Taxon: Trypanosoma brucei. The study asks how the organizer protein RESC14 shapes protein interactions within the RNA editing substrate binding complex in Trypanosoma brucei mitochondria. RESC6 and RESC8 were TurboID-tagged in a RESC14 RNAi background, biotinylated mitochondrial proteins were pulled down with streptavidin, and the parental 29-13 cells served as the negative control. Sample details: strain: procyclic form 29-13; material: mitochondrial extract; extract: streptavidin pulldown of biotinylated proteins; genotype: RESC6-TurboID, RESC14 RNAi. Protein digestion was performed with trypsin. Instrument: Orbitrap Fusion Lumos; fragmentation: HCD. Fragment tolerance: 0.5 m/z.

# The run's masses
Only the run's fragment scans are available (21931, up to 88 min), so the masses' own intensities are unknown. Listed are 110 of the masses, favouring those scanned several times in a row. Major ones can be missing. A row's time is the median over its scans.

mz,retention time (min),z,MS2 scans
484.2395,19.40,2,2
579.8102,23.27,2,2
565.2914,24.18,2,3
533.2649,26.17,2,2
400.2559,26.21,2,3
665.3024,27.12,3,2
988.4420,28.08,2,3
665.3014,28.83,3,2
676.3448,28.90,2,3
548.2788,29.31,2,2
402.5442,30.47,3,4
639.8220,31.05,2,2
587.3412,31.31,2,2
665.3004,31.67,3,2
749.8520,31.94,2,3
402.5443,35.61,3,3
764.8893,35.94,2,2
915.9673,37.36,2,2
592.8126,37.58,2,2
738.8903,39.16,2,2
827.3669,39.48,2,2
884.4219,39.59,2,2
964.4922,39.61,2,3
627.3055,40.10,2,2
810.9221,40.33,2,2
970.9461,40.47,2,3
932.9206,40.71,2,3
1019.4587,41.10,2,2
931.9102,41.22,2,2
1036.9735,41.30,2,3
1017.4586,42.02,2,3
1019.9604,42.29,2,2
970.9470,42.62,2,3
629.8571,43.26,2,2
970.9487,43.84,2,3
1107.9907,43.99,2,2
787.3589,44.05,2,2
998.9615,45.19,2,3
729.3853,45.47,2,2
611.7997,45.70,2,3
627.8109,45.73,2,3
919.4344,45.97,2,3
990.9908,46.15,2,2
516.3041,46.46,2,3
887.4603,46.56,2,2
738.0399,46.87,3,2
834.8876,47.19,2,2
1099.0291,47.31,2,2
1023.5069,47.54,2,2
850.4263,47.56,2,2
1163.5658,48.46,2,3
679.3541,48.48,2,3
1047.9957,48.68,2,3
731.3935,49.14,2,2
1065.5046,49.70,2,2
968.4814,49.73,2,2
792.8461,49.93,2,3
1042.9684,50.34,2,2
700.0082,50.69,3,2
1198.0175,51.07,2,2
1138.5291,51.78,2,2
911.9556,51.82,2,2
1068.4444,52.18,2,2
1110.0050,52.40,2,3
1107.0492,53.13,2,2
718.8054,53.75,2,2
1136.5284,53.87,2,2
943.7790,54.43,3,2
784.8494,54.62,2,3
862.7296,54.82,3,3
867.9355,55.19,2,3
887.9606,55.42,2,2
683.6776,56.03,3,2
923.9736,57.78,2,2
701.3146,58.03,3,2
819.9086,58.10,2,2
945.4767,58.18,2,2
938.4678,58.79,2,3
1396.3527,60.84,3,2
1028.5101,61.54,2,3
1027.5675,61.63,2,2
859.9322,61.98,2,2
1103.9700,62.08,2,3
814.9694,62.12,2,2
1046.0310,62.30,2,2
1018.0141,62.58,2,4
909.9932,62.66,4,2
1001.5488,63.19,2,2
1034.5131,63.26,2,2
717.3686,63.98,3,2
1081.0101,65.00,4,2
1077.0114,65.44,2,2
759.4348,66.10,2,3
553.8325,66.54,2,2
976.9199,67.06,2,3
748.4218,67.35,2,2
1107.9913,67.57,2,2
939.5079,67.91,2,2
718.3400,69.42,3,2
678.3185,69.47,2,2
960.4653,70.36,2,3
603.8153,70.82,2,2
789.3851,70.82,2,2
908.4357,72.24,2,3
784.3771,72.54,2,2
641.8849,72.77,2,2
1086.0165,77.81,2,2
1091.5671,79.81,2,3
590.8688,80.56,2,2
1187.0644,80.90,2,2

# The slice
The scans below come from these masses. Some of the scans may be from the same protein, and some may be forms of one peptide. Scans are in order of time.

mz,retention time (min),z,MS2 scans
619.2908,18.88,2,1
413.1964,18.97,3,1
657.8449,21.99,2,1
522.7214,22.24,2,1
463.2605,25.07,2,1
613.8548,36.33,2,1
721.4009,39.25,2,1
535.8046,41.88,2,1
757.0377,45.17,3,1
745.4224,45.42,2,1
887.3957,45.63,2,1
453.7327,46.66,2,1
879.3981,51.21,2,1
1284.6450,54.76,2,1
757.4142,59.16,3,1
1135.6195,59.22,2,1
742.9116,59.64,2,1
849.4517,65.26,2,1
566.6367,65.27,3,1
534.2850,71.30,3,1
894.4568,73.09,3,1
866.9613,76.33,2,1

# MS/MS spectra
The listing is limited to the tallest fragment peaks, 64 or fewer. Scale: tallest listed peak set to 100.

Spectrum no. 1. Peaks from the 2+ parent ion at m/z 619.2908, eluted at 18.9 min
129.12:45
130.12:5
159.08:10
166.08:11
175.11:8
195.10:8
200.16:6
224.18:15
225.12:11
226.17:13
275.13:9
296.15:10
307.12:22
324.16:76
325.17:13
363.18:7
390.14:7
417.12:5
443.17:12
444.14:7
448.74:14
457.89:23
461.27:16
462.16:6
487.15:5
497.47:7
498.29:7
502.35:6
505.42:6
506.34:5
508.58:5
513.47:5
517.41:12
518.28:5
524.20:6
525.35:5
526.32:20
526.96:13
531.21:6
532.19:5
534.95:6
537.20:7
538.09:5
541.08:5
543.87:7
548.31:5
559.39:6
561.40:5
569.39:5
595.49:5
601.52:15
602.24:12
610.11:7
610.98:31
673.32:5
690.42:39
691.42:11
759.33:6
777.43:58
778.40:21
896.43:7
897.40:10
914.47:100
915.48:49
Peaks accounted for: 914.47 [y8+]; 324.16 [b2+]; 777.43 [y7+]; 915.48 [y8+ M+1]; 690.42 [y6+]; 457.89 [y8++]; 307.12 [b2-NH3+]; 778.40 [y7+ M+1]; 526.32 [y9++]; 461.27 [b3+]; 448.74 [y8-H2O++]; 443.17 [b3-H2O+]; 517.41 [y9-H2O++]; 691.42 [y6+ M+1]; 296.15 [a2+]; 897.40 [y8-NH3+]; 175.11 [y1+]; 896.43 [y8-H2O+]; 363.18 [y3+]; 759.33 [y7-H2O+]; 462.16 [b3+ M+1]; 548.31 [b4+]; 673.32 [y6-NH3+]
Call: WHHSPTESTR
Est. probability: 99%

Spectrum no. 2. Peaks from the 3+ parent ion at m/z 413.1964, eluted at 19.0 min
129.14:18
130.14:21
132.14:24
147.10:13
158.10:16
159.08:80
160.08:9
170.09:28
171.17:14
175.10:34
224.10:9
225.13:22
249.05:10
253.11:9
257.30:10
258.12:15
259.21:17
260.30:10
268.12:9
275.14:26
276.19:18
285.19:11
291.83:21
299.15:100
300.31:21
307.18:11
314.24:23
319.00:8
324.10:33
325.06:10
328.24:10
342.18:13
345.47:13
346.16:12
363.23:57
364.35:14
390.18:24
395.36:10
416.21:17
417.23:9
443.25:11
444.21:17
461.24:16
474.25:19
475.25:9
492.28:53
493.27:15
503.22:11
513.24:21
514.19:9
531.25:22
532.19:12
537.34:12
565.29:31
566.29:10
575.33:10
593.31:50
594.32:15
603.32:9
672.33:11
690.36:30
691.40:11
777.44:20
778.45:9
The same neutral mass as scan 1, in a different charge state and at about the same time. Recurring here: scan 1's b2+, b3+, y1+, y3+, y6+ and y7+.
Peaks accounted for: 159.08 [imm. W]; 363.23 [y3+]; 492.28 [y4+]; 593.31 [y5+]; 175.10 [y1+]; 324.10 [b2+]; 690.36 [y6+]; 777.44 [y7+]; 474.25 [y4-H2O+]; 276.19 [y2+]; 259.21 [y2-NH3+]; 461.24 [b3+]; 158.10 [y1-NH3+]; 493.27 [y4+ M+1]; 594.32 [y5+ M+1]; 364.35 [y3+ M+1]; 346.16 [y3-NH3+ or y6++]; 443.25 [b3-H2O+]; 691.40 [y6+ M+1]; 778.45 [y7+ M+1]
Call: WHHSPTESTR
Est. probability: 99%

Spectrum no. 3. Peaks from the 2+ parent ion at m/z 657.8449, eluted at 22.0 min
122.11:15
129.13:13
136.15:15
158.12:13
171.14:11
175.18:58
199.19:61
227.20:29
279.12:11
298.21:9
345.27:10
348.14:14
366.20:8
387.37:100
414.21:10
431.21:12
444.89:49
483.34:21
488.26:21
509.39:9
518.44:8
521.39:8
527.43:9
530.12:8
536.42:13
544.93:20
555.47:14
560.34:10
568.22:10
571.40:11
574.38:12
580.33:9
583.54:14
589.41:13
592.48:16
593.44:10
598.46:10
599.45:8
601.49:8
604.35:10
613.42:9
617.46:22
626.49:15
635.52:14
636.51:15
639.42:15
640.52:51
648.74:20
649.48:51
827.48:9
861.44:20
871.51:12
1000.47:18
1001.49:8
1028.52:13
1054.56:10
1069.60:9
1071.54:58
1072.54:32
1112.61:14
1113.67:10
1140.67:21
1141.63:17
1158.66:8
Peaks accounted for: 387.37 [y7++]; 199.19 [a2+]; 1071.54 [y10-NH3+]; 175.18 [y1+]; 444.89 [y8++]; 1072.54 [y10-NH3+ M+1]; 227.20 [b2+]; 617.46 [y6+]; 488.26 [y5+]; 1140.67 [b11+]; 544.93 [y10++]; 648.74 [prec-H2O++]; 1000.47 [y9-NH3+]; 1141.63 [b11+ M+1]; 1112.61 [a11+]; 158.12 [y1-NH3+]; 431.21 [y4+]; 1069.60 [b10+]; 509.39 [y9++]; 827.48 [b7+]; 298.21 [b3+]; 1001.49 [y9-NH3+ M+1]; 601.49 [y11++]
Call: LIAEDREGNAAR
Est. probability: 99%

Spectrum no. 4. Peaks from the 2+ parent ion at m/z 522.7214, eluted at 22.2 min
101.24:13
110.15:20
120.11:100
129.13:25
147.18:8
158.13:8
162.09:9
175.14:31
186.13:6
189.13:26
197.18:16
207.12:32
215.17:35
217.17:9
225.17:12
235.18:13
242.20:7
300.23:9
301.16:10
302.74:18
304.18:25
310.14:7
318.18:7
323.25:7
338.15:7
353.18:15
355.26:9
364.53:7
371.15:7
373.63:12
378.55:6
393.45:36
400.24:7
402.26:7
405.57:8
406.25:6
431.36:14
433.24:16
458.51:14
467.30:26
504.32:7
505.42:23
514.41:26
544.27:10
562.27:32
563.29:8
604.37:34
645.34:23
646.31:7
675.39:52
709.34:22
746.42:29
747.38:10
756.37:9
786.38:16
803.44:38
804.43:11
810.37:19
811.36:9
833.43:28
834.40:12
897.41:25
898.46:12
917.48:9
Peaks accounted for: 207.12 [a2+]; 562.27 [y4+]; 175.14 [y1+]; 897.41 [y7+]; 304.18 [y2+]; 709.34 [y5+]; 810.37 [y6+]; 433.24 [y3+]; 235.18 [b2+]; 898.46 [y7+ M+1]; 544.27 [y4-H2O+]; 355.26 [y5++]; 811.36 [y6+ M+1]; 217.17 [b2-H2O+]; 158.13 [y1-NH3+]; 563.29 [y4+ M+1]; 318.18 [b3-H2O+]
Call: FSTM(+15.99)EEER
Est. probability: 99%

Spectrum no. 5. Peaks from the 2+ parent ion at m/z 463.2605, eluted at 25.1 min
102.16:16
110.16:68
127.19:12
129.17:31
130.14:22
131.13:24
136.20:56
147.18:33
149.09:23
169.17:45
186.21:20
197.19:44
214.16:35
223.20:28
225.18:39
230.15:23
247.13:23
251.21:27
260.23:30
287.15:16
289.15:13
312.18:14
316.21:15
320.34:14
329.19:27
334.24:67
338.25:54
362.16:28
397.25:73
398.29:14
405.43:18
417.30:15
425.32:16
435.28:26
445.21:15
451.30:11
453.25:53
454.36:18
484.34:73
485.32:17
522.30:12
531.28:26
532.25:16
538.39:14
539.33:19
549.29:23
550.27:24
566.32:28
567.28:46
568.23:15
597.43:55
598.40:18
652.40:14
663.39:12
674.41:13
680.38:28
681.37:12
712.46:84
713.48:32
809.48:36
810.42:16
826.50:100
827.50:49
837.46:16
Peaks accounted for: 826.50 [y7+]; 712.46 [y6+]; 397.25 [y3+]; 484.34 [y4+]; 110.16 [imm. H]; 597.43 [y5+]; 827.50 [y7+ M+1]; 197.19 [b2-NH3+]; 214.16 [b2+]; 147.18 [y1+]; 713.48 [y6+ M+1]; 129.17 [y1-H2O+]; 260.23 [y2+]; 329.19 [b3+]; 186.21 [a2+]; 598.40 [y5+ M+1]; 485.32 [y4+ M+1]; 425.32 [b4-NH3+]; 398.29 [y3+ M+1]; 312.18 [b3-NH3+]
Call: VNDLSHIK
Est. probability: 99%

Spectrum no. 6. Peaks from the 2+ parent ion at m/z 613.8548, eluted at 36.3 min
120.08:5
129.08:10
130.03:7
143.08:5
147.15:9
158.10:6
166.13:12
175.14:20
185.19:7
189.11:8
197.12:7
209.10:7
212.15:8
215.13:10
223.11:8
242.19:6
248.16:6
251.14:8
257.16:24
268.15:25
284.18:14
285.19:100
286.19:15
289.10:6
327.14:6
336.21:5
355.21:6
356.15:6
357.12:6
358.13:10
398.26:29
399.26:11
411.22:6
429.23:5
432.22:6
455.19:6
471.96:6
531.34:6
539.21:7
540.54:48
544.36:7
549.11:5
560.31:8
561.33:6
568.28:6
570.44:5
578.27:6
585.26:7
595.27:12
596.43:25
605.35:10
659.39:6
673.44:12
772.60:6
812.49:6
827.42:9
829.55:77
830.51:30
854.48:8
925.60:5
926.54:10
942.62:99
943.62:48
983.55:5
Peaks accounted for: 285.19 [b2+]; 942.62 [y8+]; 829.55 [y7+]; 540.54 [y9++]; 943.62 [y8+ M+1]; 830.51 [y7+ M+1]; 398.26 [b3+]; 268.15 [b2-NH3+]; 257.16 [a2+]; 175.14 [y1+]; 673.44 [y5+]; 544.36 [y4+]; 471.96 [y8++]; 772.60 [y6+]; 158.10 [y1-NH3+]; 812.49 [y7-NH3+]; 455.19 [b4+]; 925.60 [y8-NH3+]
Call: FHLGVEQLKR
Est. probability: 99%

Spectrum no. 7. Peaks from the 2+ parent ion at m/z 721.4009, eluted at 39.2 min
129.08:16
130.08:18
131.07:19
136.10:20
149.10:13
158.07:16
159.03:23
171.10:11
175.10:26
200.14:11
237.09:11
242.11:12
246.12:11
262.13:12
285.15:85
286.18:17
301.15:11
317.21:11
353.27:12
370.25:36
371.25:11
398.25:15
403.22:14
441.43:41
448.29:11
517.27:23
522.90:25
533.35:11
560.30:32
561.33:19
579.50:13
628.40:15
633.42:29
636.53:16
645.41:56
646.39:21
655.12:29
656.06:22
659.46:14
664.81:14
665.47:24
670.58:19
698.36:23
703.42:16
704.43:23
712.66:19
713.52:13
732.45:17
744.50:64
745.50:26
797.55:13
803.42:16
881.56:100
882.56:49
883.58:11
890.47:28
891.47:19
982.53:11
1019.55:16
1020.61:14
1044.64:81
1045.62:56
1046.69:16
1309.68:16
Peaks accounted for: 881.56 [y8+]; 285.15 [b3+]; 1044.64 [y9+]; 744.50 [y7+]; 1045.62 [y9+ M+1]; 645.41 [y6+]; 882.56 [y8+ M+1]; 441.43 [y8++]; 370.25 [a4+]; 745.50 [y7+ M+1]; 175.10 [y1+]; 522.90 [y9++]; 517.27 [y5+]; 698.36 [b6+]; 646.39 [y6+ M+1]; 136.10 [imm. Y]; 561.33 [b5+]; 712.66 [prec-H2O++]; 636.53 [y11++]; 158.07 [y1-NH3+]; 398.25 [b4+]; 628.40 [y6-NH3+]; 579.50 [y10++]; 797.55 [b7+]; 171.10 [b2+]; 533.35 [a5+]; 246.12 [y2+]; 317.21 [y3+]
Call: LGNIYHVQSLAAR
Est. probability: 99%

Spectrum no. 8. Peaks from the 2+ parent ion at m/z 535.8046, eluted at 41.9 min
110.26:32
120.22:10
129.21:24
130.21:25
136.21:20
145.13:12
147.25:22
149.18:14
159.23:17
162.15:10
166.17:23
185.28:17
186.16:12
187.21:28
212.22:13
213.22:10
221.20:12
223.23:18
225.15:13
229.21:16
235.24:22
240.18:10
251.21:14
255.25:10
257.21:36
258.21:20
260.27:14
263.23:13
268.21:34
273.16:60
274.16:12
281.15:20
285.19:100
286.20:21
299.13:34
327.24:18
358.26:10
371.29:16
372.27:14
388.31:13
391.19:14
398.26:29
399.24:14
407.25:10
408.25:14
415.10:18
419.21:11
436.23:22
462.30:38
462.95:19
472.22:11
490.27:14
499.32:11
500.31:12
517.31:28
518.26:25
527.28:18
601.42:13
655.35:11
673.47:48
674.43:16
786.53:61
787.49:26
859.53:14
Compared with scan 6, this peptide measures about 156.10 Da lighter. Recurring here: scan 6's b2+ and b3+. Moved by the same mass, divided by the ion's charge: scan 6's y4+ to 388.31 (y3+ here), y5+ to 517.31 (y4+ here), y7+ to 673.47 (y6+ here), y8+ to 786.53 (y7+ here), y9++ to 462.30 (y8++ here).
Peaks accounted for: 285.19 [b2+]; 786.53 [y7+]; 673.47 [y6+]; 462.30 [y8++]; 257.21 [a2+]; 110.26 [imm. H]; 398.26 [b3+]; 517.31 [y4+]; 787.49 [y7+ M+1]; 147.25 [y1+]; 371.29 [y3-NH3+]; 674.43 [y6+ M+1]; 260.27 [y2+]; 388.31 [y3+]; 500.31 [y4-NH3+]; 499.32 [y4-H2O+]
Call: FHLGVEQLK
Est. probability: 99%

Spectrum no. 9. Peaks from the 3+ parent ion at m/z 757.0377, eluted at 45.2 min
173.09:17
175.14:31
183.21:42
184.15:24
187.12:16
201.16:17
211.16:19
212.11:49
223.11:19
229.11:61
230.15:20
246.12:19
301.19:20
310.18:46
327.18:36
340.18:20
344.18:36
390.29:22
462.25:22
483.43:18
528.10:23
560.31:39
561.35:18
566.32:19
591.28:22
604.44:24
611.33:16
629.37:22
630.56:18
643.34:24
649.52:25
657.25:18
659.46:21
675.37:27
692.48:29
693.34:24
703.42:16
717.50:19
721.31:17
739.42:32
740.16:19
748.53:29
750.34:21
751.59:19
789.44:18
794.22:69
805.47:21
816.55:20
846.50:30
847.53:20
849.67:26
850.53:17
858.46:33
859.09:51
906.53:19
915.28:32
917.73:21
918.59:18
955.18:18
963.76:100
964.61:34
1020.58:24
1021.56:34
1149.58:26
Peaks accounted for: 963.76 [y19++]; 794.22 [y16++]; 229.11 [b2+]; 344.18 [b3+]; 858.46 [y17++]; 915.28 [y18++]; 649.52 [y13++]; 604.44 [y6+]; 528.10 [y10++]; 390.29 [y4+]; 917.73 [y9+]; 750.34 [y15++]; 816.55 [y8+]; 301.19 [y3-H2O+]; 211.16 [b2-H2O+]; 717.50 [y7+]; 201.16 [a2+]
Call: NNDPIESSDAGDHTVITLAATK
Est. probability: 99%

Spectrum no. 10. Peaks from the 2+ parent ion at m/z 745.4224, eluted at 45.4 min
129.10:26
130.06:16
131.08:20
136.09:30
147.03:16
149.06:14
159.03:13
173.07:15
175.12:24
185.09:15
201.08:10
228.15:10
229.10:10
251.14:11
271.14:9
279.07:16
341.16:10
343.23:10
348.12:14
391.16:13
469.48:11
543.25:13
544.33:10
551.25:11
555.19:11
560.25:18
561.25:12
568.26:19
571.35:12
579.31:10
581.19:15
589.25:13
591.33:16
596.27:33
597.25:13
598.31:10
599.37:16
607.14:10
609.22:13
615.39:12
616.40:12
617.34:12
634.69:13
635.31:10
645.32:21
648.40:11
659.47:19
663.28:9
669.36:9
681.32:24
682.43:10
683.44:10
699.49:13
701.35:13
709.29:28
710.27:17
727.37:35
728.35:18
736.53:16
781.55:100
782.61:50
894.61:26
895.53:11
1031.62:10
Peaks accounted for: 781.55 [y7+]; 782.61 [y7+ M+1]; 596.27 [b6+]; 709.29 [b7+]; 129.10 [b2+]; 894.61 [y8+]; 175.12 [y1+]; 681.32 [a7+ or y12++]; 568.26 [a6+]; 736.53 [prec-H2O++]; 597.25 [b6+ M+1]; 895.53 [y8+ M+1]; 228.15 [b3+]; 1031.62 [y9+]; 271.14 [a4+ or y2-NH3+]
Call: AGVAC(+57.02)HIPPVTVLR
Est. probability: 99%

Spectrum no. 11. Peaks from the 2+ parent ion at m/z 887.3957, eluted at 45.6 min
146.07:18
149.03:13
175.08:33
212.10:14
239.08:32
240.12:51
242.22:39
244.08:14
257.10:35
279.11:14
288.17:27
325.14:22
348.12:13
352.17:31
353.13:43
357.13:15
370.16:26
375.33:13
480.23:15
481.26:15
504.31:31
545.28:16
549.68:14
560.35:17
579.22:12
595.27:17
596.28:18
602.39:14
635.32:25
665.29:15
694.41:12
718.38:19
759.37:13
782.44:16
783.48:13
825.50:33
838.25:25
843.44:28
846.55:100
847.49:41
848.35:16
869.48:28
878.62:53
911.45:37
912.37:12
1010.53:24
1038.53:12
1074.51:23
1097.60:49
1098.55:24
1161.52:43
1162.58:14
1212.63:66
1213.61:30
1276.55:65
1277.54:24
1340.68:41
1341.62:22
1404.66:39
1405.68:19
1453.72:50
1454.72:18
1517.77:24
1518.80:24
Peaks accounted for: 1276.55 [y10+]; 878.62 [prec-H2O++]; 240.12 [b2-NH3+]; 353.13 [b3-NH3+]; 1161.52 [y9+]; 1404.66 [y11+]; 911.45 [y7+]; 257.10 [b2+]; 175.08 [y1+]; 239.08 [b2-H2O+]; 352.17 [b3-H2O+]; 504.31 [y4+]; 288.17 [y2+]; 370.16 [b3+]; 635.32 [y5+]; 1517.77 [y12+]; 1518.80 [y12+ M+1]; 1277.54 [y10+ M+1]; 1074.51 [y8+]; 1405.68 [y11+ M+1]; 596.28 [b5-NH3+]; 595.27 [b5-H2O+]; 782.44 [y6+]; 480.23 [b4-H2O+]; 1162.58 [y9+ M+1]; 759.37 [y12++]; 912.37 [y7+ M+1]
Call: QQLQDSYEM(+15.99)MSELR
Est. probability: 85%
Lower-ranked matches: QQLQDSYEMM(+15.99)SELR [10%]
Positional isomers that this scan does not fully resolve.

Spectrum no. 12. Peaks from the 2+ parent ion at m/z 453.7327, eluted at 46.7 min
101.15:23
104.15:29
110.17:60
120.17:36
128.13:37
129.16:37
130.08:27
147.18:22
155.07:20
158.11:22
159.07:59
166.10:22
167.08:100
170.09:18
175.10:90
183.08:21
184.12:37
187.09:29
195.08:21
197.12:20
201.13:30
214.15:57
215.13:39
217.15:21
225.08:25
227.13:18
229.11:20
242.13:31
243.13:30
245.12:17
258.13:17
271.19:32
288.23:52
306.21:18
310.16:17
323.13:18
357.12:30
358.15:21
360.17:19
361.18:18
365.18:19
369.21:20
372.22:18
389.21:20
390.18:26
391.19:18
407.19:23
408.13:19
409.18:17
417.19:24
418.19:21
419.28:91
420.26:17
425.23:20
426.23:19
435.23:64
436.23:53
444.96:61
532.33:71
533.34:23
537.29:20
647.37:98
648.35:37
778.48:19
Peaks accounted for: 647.37 [y5+]; 419.28 [y3+]; 175.10 [y1+]; 532.33 [y4+]; 444.96 [prec-H2O++]; 288.23 [y2+]; 648.35 [y5+ M+1]; 242.13 [b2-H2O+]; 357.12 [b3-H2O+]; 104.15 [imm. M]; 101.15 [a1+]; 533.34 [y4+ M+1]; 158.11 [y1-NH3+]; 778.48 [y6+]; 420.26 [y3+ M+1]
Call: QMDLMLR
Est. probability: 99%

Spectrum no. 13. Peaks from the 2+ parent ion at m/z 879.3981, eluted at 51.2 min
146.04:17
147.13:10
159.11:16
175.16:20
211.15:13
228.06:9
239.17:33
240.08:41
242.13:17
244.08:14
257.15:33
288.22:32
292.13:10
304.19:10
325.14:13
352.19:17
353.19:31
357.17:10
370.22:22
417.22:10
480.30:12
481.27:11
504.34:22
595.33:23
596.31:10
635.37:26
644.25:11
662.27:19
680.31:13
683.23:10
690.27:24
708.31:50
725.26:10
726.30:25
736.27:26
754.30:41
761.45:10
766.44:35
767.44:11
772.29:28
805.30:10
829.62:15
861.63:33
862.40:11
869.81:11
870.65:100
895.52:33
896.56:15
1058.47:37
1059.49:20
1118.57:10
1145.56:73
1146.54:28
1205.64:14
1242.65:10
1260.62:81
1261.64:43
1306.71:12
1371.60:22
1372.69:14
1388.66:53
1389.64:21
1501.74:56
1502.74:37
Compared with scan 11, this peptide measures about 16.00 Da lighter. The peaks in common include scan 11's b2+, b3+, y1+, y2+, y4+ and y5+. Shifted by that mass: scan 11's y6+ to 766.44, y7+ to 895.52, y8+ to 1058.47, y9+ to 1145.56, y10+ to 1260.62.
Peaks accounted for: 870.65 [prec-H2O++]; 1260.62 [y10+]; 1145.56 [y9+]; 1501.74 [y12+]; 1388.66 [y11+]; 1261.64 [y10+ M+1]; 240.08 [b2-NH3+]; 1502.74 [y12+ M+1]; 1058.47 [y8+]; 766.44 [y6+]; 257.15 [b2+]; 239.17 [b2-H2O+]; 895.52 [y7+]; 288.22 [y2+]; 353.19 [b3-NH3+]; 1146.54 [y9+ M+1]; 635.37 [y5+]; 595.33 [b5-H2O+]; 504.34 [y4+]; 1371.60 [y11-NH3+]; 370.22 [b3+]; 1389.64 [y11+ M+1]; 175.16 [y1+]; 1059.49 [y8+ M+1]; 352.19 [b3-H2O+]; 896.56 [y7+ M+1]; 1372.69 [y11-NH3+ M+1]; 480.30 [b4-H2O+]; 767.44 [y6+ M+1]; 1242.65 [y10-H2O+]; 417.22 [y3+]
Call: QQLQDSYEMMSELR
Est. probability: 99%

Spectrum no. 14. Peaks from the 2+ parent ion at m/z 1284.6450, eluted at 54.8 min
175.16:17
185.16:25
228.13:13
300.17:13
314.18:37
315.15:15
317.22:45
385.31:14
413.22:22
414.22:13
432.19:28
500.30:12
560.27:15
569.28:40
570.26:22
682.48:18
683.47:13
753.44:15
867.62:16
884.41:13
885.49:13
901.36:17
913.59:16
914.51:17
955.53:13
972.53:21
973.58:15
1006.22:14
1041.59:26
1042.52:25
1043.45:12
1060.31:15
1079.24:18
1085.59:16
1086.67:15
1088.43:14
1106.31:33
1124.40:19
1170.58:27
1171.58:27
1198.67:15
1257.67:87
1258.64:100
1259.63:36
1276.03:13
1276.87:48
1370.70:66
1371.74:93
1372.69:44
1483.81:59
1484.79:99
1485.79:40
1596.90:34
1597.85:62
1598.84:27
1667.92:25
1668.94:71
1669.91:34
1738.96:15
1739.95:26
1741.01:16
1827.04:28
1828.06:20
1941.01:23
Peaks accounted for: 1257.67 [y11+]; 1370.70 [y12+]; 1483.81 [y13+]; 317.22 [y3+]; 569.28 [y5+]; 314.18 [b3+]; 1596.90 [y14+]; 432.19 [y4+]; 1170.58 [y10+]; 1041.59 [y9+]; 1667.92 [y15+]; 185.16 [b2+]; 413.22 [b4+]; 972.53 [b10+]; 682.48 [y6+]; 901.36 [b9+]; 175.16 [y1+]; 1085.59 [b11+]; 913.59 [y8+ or y17++]; 1738.96 [y16+]; 753.44 [y7+]; 1198.67 [b12+]; 973.58 [b10+ M+1]; 385.31 [a4+]; 955.53 [b10-NH3+]; 300.17 [y3-NH3+]; 884.41 [b9-NH3+]; 228.13 [y2-H2O+]; 500.30 [b5+]
Call: LAEVSENSAALLLSEQC(+57.02)ALHDAAR
Est. probability: 99%

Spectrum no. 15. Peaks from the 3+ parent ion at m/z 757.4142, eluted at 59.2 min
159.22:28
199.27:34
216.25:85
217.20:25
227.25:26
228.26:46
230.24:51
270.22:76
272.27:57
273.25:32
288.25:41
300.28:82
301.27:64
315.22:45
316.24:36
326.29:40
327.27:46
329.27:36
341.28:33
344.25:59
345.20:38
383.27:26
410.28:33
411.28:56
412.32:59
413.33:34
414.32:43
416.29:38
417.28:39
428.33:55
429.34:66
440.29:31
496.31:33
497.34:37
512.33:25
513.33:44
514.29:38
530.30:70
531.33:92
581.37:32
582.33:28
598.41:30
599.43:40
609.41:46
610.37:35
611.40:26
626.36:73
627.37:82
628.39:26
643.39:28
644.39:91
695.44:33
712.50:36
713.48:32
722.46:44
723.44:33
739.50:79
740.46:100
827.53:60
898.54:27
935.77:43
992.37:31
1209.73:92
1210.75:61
Peaks accounted for: 531.33 [b11++]; 1209.73 [y11+]; 1210.75 [y11+ M+1]; 827.53 [y7+]; 722.46 [b15++]; 935.77 [y18++]; 288.25 [b3+]; 496.31 [y4+]; 992.37 [y19++]; 898.54 [y8+]; 383.27 [b4-H2O+]
Call: SSILSAISSSKPTIAPYAFTTK
Est. probability: 90%

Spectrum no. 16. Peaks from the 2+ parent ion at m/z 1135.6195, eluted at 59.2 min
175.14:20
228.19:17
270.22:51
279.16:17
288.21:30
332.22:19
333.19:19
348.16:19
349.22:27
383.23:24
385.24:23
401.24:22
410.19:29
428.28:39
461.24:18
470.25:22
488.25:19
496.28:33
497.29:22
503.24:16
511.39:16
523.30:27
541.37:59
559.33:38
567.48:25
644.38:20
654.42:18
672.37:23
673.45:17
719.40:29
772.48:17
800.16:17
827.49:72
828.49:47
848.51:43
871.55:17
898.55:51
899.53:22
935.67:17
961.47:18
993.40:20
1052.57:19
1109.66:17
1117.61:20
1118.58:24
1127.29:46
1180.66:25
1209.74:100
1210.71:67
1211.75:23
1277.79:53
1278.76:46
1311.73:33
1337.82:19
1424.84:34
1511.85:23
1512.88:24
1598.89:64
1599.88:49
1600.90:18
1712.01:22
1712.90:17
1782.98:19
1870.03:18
The same neutral mass as scan 15, in a different charge state and at about the same time. Recurring here: that scan's b3+, y4+, y7+, y8+, y11+ and y18++.
Peaks accounted for: 1209.74 [y11+]; 827.49 [y7+]; 1210.71 [y11+ M+1]; 1598.89 [y15+]; 541.37 [b6-H2O+]; 898.55 [y8+]; 270.22 [b3-H2O+]; 1599.88 [y15+ M+1]; 828.49 [y7+ M+1]; 559.33 [b6+]; 1424.84 [y13+]; 496.28 [y4+]; 288.21 [b3+]; 349.22 [y3+]; 567.48 [y5+]; 1512.88 [a16+]; 383.23 [b4-H2O+]; 672.37 [b7+]; 1511.85 [y14+]; 470.25 [b5-H2O+]; 899.53 [y8+ M+1]; 401.24 [b4+]; 1712.01 [y16+]; 175.14 [b2+]; 644.38 [a7+]; 488.25 [b5+]; 332.22 [y3-NH3+]; 1782.98 [y17+]; 1337.82 [y12+]; 654.42 [b7-H2O+]; 1870.03 [y18+]; 1712.90 [y16+ M+1]; 935.67 [y18++]; 800.16 [y15++]
Call: SSILSAISSSKPTIAPYAFTTK
Est. probability: 99%

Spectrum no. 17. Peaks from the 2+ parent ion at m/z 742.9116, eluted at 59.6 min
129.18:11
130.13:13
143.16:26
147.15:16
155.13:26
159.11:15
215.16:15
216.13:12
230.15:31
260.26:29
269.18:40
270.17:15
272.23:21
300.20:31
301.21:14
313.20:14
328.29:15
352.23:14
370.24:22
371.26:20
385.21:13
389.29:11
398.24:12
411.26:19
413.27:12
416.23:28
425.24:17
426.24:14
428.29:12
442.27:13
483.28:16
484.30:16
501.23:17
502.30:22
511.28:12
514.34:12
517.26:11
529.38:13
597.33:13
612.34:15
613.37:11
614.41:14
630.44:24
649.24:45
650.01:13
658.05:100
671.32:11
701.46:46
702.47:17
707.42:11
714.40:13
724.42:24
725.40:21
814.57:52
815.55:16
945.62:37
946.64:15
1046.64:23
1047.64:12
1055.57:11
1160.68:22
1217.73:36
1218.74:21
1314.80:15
Peaks accounted for: 658.05 [y12++]; 814.57 [y7+]; 701.46 [y6+]; 945.62 [y8+]; 1217.73 [y11+]; 260.26 [y2+]; 143.16 [a2+]; 630.44 [y5+]; 1046.64 [y9+]; 1160.68 [y10+]; 502.30 [y4+]; 1218.74 [y11+ M+1]; 411.26 [a5+]; 702.47 [y6+ M+1]; 147.15 [y1+]; 815.55 [y7+ M+1]; 946.64 [y8+ M+1]; 1314.80 [y12+]; 130.13 [y1-NH3+]; 1047.64 [y9+ M+1]; 671.32 [b7+]; 129.18 [y1-H2O+]; 389.29 [y3+]
Call: GLPGNTMLAQLELK
Est. probability: 99%

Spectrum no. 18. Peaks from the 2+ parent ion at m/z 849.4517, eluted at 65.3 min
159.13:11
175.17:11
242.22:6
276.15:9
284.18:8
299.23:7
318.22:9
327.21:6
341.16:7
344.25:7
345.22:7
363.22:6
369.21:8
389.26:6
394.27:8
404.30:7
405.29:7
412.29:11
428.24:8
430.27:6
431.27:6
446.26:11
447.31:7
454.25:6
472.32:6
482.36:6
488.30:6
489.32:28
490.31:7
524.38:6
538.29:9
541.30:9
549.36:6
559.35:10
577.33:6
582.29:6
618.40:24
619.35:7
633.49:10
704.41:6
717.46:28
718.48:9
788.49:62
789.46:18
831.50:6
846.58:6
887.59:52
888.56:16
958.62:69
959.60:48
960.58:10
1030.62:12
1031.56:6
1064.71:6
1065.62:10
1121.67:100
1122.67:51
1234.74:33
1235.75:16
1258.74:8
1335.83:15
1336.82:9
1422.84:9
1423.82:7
Peaks accounted for: 1121.67 [y11+]; 958.62 [y10+]; 788.49 [y8+]; 887.59 [y9+]; 1122.67 [y11+ M+1]; 959.60 [y10+ M+1]; 1234.74 [y12+]; 489.32 [y5+]; 717.46 [y7+]; 618.40 [y6+]; 789.46 [y8+ M+1]; 1235.75 [y12+ M+1]; 888.56 [y9+ M+1]; 1335.83 [y13+]; 446.26 [b5-H2O+]; 175.17 [y1+]; 559.35 [b6-H2O+]; 718.48 [y7+ M+1]; 1422.84 [y14+]; 1336.82 [y13+ M+1]; 276.15 [b3+]; 345.22 [b4-H2O+]; 490.31 [y5+ M+1]; 619.35 [y6+ M+1]; 1423.82 [y14+ M+1]; 472.32 [y5-NH3+]; 363.22 [b4+]; 549.36 [a6+]; 577.33 [b6+]
Call: GAFSTLYAVAVEGGSIR
Est. probability: 99%

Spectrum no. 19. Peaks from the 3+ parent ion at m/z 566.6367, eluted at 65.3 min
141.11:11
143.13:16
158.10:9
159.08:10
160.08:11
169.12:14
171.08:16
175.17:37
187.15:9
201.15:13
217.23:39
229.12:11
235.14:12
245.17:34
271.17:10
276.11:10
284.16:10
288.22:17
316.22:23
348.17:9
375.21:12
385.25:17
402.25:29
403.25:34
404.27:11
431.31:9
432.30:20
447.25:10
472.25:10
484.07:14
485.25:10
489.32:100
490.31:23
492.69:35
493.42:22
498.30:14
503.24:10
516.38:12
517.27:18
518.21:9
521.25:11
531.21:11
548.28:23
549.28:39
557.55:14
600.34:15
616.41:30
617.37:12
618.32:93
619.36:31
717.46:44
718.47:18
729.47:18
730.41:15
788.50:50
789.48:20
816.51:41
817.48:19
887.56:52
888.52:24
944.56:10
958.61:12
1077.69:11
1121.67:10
Same neutral mass as scan 18, in a different charge state and at about the same time. Shared peaks include that scan's y1+, y5+, y6+, y7+, y8+, y9+, y10+ and y11+.
Peaks accounted for: 489.32 [y5+]; 618.32 [y6+]; 887.56 [y9+]; 788.50 [y8+]; 717.46 [y7+]; 175.17 [y1+]; 245.17 [y5++]; 619.36 [y6+ M+1]; 888.52 [y9+ M+1]; 490.31 [y5+ M+1]; 432.30 [y4+]; 789.48 [y8+ M+1]; 718.47 [y7+ M+1]; 288.22 [y2+]; 600.34 [y6-H2O+]; 958.61 [y10+]; 375.21 [y3+]; 472.25 [y5-NH3+]; 1121.67 [y11+]; 276.11 [b3+]; 158.10 [y1-NH3+]
Call: GAFSTLYAVAVEGGSIR
Est. probability: 99%

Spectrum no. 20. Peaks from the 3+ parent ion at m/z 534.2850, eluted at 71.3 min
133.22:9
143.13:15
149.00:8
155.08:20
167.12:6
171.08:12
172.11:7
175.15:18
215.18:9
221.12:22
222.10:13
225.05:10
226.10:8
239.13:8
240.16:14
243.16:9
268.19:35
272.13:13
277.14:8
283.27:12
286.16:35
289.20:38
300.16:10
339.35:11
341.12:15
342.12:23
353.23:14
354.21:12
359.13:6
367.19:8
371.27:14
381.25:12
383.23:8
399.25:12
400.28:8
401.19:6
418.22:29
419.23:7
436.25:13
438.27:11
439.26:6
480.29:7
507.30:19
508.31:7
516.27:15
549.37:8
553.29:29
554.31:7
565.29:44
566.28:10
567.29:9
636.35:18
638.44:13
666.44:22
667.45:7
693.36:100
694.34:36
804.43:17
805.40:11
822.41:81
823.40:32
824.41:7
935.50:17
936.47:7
Peaks accounted for: 693.36 [y6+]; 822.41 [y7+]; 565.29 [y4+]; 289.20 [y2+]; 694.34 [y6+ M+1]; 286.16 [b3+]; 268.19 [b3-H2O+]; 823.40 [y7+ M+1]; 553.29 [b6+ or y10++]; 418.22 [y3+]; 666.44 [b7+]; 636.35 [y5+]; 175.15 [y1+]; 935.50 [y8+]; 804.43 [y7-H2O+]; 143.13 [a2+]; 371.27 [a4+]; 272.13 [y2-NH3+]; 283.27 [y4++]; 399.25 [b4+]; 171.08 [b2+]; 381.25 [b4-H2O+ or b8-H2O++]; 566.28 [y4+ M+1]; 277.14 [b6++]; 936.47 [y8+ M+1]; 667.45 [b7+ M+1]; 419.23 [y3+ M+1]
Call: VADLPGLIEGAFENR
Est. probability: 99%

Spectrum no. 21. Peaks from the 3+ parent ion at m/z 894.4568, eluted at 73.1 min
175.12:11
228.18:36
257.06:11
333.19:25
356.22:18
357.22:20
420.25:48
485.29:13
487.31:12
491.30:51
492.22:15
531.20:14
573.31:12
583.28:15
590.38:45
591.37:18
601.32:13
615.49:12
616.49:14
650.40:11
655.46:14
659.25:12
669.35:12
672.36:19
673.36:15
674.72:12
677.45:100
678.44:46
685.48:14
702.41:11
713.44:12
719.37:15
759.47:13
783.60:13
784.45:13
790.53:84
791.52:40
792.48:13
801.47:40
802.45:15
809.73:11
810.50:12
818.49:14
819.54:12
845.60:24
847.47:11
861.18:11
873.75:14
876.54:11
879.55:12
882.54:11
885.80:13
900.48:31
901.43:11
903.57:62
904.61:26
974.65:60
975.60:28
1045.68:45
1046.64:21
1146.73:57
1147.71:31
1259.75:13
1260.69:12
Peaks accounted for: 677.45 [y7+]; 790.53 [y8+]; 903.57 [y9+]; 974.65 [y10+]; 1146.73 [y12+]; 491.30 [y5+]; 420.25 [y4+]; 678.44 [y7+ M+1]; 590.38 [y6+]; 1045.68 [y11+]; 791.52 [y8+ M+1]; 801.47 [b8+]; 228.18 [b2+]; 900.48 [b9+]; 1147.71 [y12+ M+1]; 975.60 [y10+ M+1]; 904.61 [y9+ M+1]; 333.19 [y3+]; 845.60 [b17-H2O++]; 672.36 [b7+]; 356.22 [b3+]; 591.37 [y6+ M+1]; 492.22 [y5+ M+1]; 802.45 [b8+ M+1]; 583.28 [b6-H2O+]; 1259.75 [y13+]; 759.47 [b15-H2O++]; 601.32 [b6+]; 1260.69 [y13+ M+1]; 573.31 [y6-NH3+ or a6+]; 175.12 [y1+]; 882.54 [b9-H2O+ or y18-H2O++]; 901.43 [b9+ M+1]
Call: VQQSSAAEVC(+57.02)TSSSLTAALLSVASSAR
Est. probability: 99%

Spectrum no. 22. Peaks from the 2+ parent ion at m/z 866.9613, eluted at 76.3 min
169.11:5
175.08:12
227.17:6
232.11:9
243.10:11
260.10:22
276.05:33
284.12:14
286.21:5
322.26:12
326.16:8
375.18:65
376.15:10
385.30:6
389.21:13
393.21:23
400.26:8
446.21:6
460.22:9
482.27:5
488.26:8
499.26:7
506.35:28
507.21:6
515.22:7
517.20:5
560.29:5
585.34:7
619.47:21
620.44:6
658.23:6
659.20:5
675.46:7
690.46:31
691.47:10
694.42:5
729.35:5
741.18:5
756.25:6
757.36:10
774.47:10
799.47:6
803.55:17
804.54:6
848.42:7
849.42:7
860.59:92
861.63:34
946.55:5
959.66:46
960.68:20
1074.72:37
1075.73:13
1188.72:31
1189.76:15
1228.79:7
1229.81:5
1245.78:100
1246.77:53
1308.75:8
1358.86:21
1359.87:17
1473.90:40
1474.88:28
Peaks accounted for: 1245.78 [y12+]; 860.59 [y8+]; 375.18 [b3+]; 1246.77 [y12+ M+1]; 959.66 [y9+]; 1473.90 [y14+]; 1074.72 [y10+]; 861.63 [y8+ M+1]; 690.46 [y6+]; 1188.72 [y11+]; 506.35 [y4+]; 1474.88 [y14+ M+1]; 393.21 [y3+]; 260.10 [b2+]; 1358.86 [y13+]; 619.47 [y5+]; 960.68 [y9+ M+1]; 803.55 [y7+]; 1359.87 [y13+ M+1]; 1189.76 [y11+ M+1]; 1075.73 [y10+ M+1]; 175.08 [y1+]; 322.26 [y2+]; 243.10 [b2-NH3+]; 774.47 [b7+]; 376.15 [b3+ M+1]; 757.36 [b7-NH3+]; 691.47 [y6+ M+1]; 460.22 [a4+]; 232.11 [a2+]; 488.26 [b4+]; 1228.79 [y12-NH3+]; 620.44 [y5+ M+1]; 804.54 [y7+ M+1]; 507.21 [y4+ M+1]; 756.25 [b7-H2O+]; 1229.81 [y12-NH3+ M+1]; 517.20 [a5+]
Call: VC(+57.02)DLGNDVGLAILAFR
Est. probability: 99%

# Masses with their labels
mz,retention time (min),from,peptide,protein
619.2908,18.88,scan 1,WHHSPTESTR,"GTP-binding protein, putative (Q38AM0)"
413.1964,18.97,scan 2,WHHSPTESTR,"GTP-binding protein, putative (Q38AM0)"
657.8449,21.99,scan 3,LIAEDREGNAAR,"Calpain, putative (Q387E0)"
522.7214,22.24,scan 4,FSTM(+15.99)EEER,"Calpain, putative (Q387E0)"
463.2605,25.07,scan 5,VNDLSHIK,"GTP-binding protein, putative (Q38AM0)"
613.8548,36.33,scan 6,FHLGVEQLKR,25N14.160
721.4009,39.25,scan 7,LGNIYHVQSLAAR,Tb08.11J15.140
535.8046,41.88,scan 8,FHLGVEQLK,25N14.160
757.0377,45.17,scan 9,NNDPIESSDAGDHTVITLAATK,25N14.160
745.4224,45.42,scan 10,AGVAC(+57.02)HIPPVTVLR,25N14.160
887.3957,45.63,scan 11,QQLQDSYEM(+15.99)MSELR (site uncertain),25N14.160
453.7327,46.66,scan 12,QMDLMLR,25N14.160
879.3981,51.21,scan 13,QQLQDSYEMMSELR,25N14.160
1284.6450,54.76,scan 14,LAEVSENSAALLLSEQC(+57.02)ALHDAAR,25N14.160
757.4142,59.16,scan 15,SSILSAISSSKPTIAPYAFTTK,"GTP-binding protein, putative (Q38AM0)"
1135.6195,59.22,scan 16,SSILSAISSSKPTIAPYAFTTK,"GTP-binding protein, putative (Q38AM0)"
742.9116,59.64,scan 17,GLPGNTMLAQLELK,"GTP-binding protein, putative (Q38AM0)"
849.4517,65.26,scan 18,GAFSTLYAVAVEGGSIR,25N14.160
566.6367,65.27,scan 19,GAFSTLYAVAVEGGSIR,25N14.160
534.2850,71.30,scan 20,VADLPGLIEGAFENR,"GTP-binding protein, putative (Q38AM0)"
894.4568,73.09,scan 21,VQQSSAAEVC(+57.02)TSSSLTAALLSVASSAR,25N14.160
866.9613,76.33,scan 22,VC(+57.02)DLGNDVGLAILAFR,25N14.160

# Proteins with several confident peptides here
- Scans 1, 2, 5, 15, 16, 17 and 20: 5 peptides of GTP-binding protein, putative (Tb10.6k15.3230, Q38AM0). These scans cover residues 67-74, 149-172, 188-209 and 226-240 of its 472 residues.
- Scans 3 and 4: 2 peptides of Calpain, putative (Tb11.47.0036, Q387E0). These scans cover residues 2-13 and 60-67 of its 1409 residues.
- Scans 6, 8, 9, 10, 11, 12, 13, 14, 18, 19, 21 and 22: 10 peptides of Uncharacterized protein (25N14.160, Q586K1). These scans cover residues 171-184, 297-310, 363-378, 436-457, 533-559, 578-601, 771-780, 833-849 and 985-991 of its 1039 residues.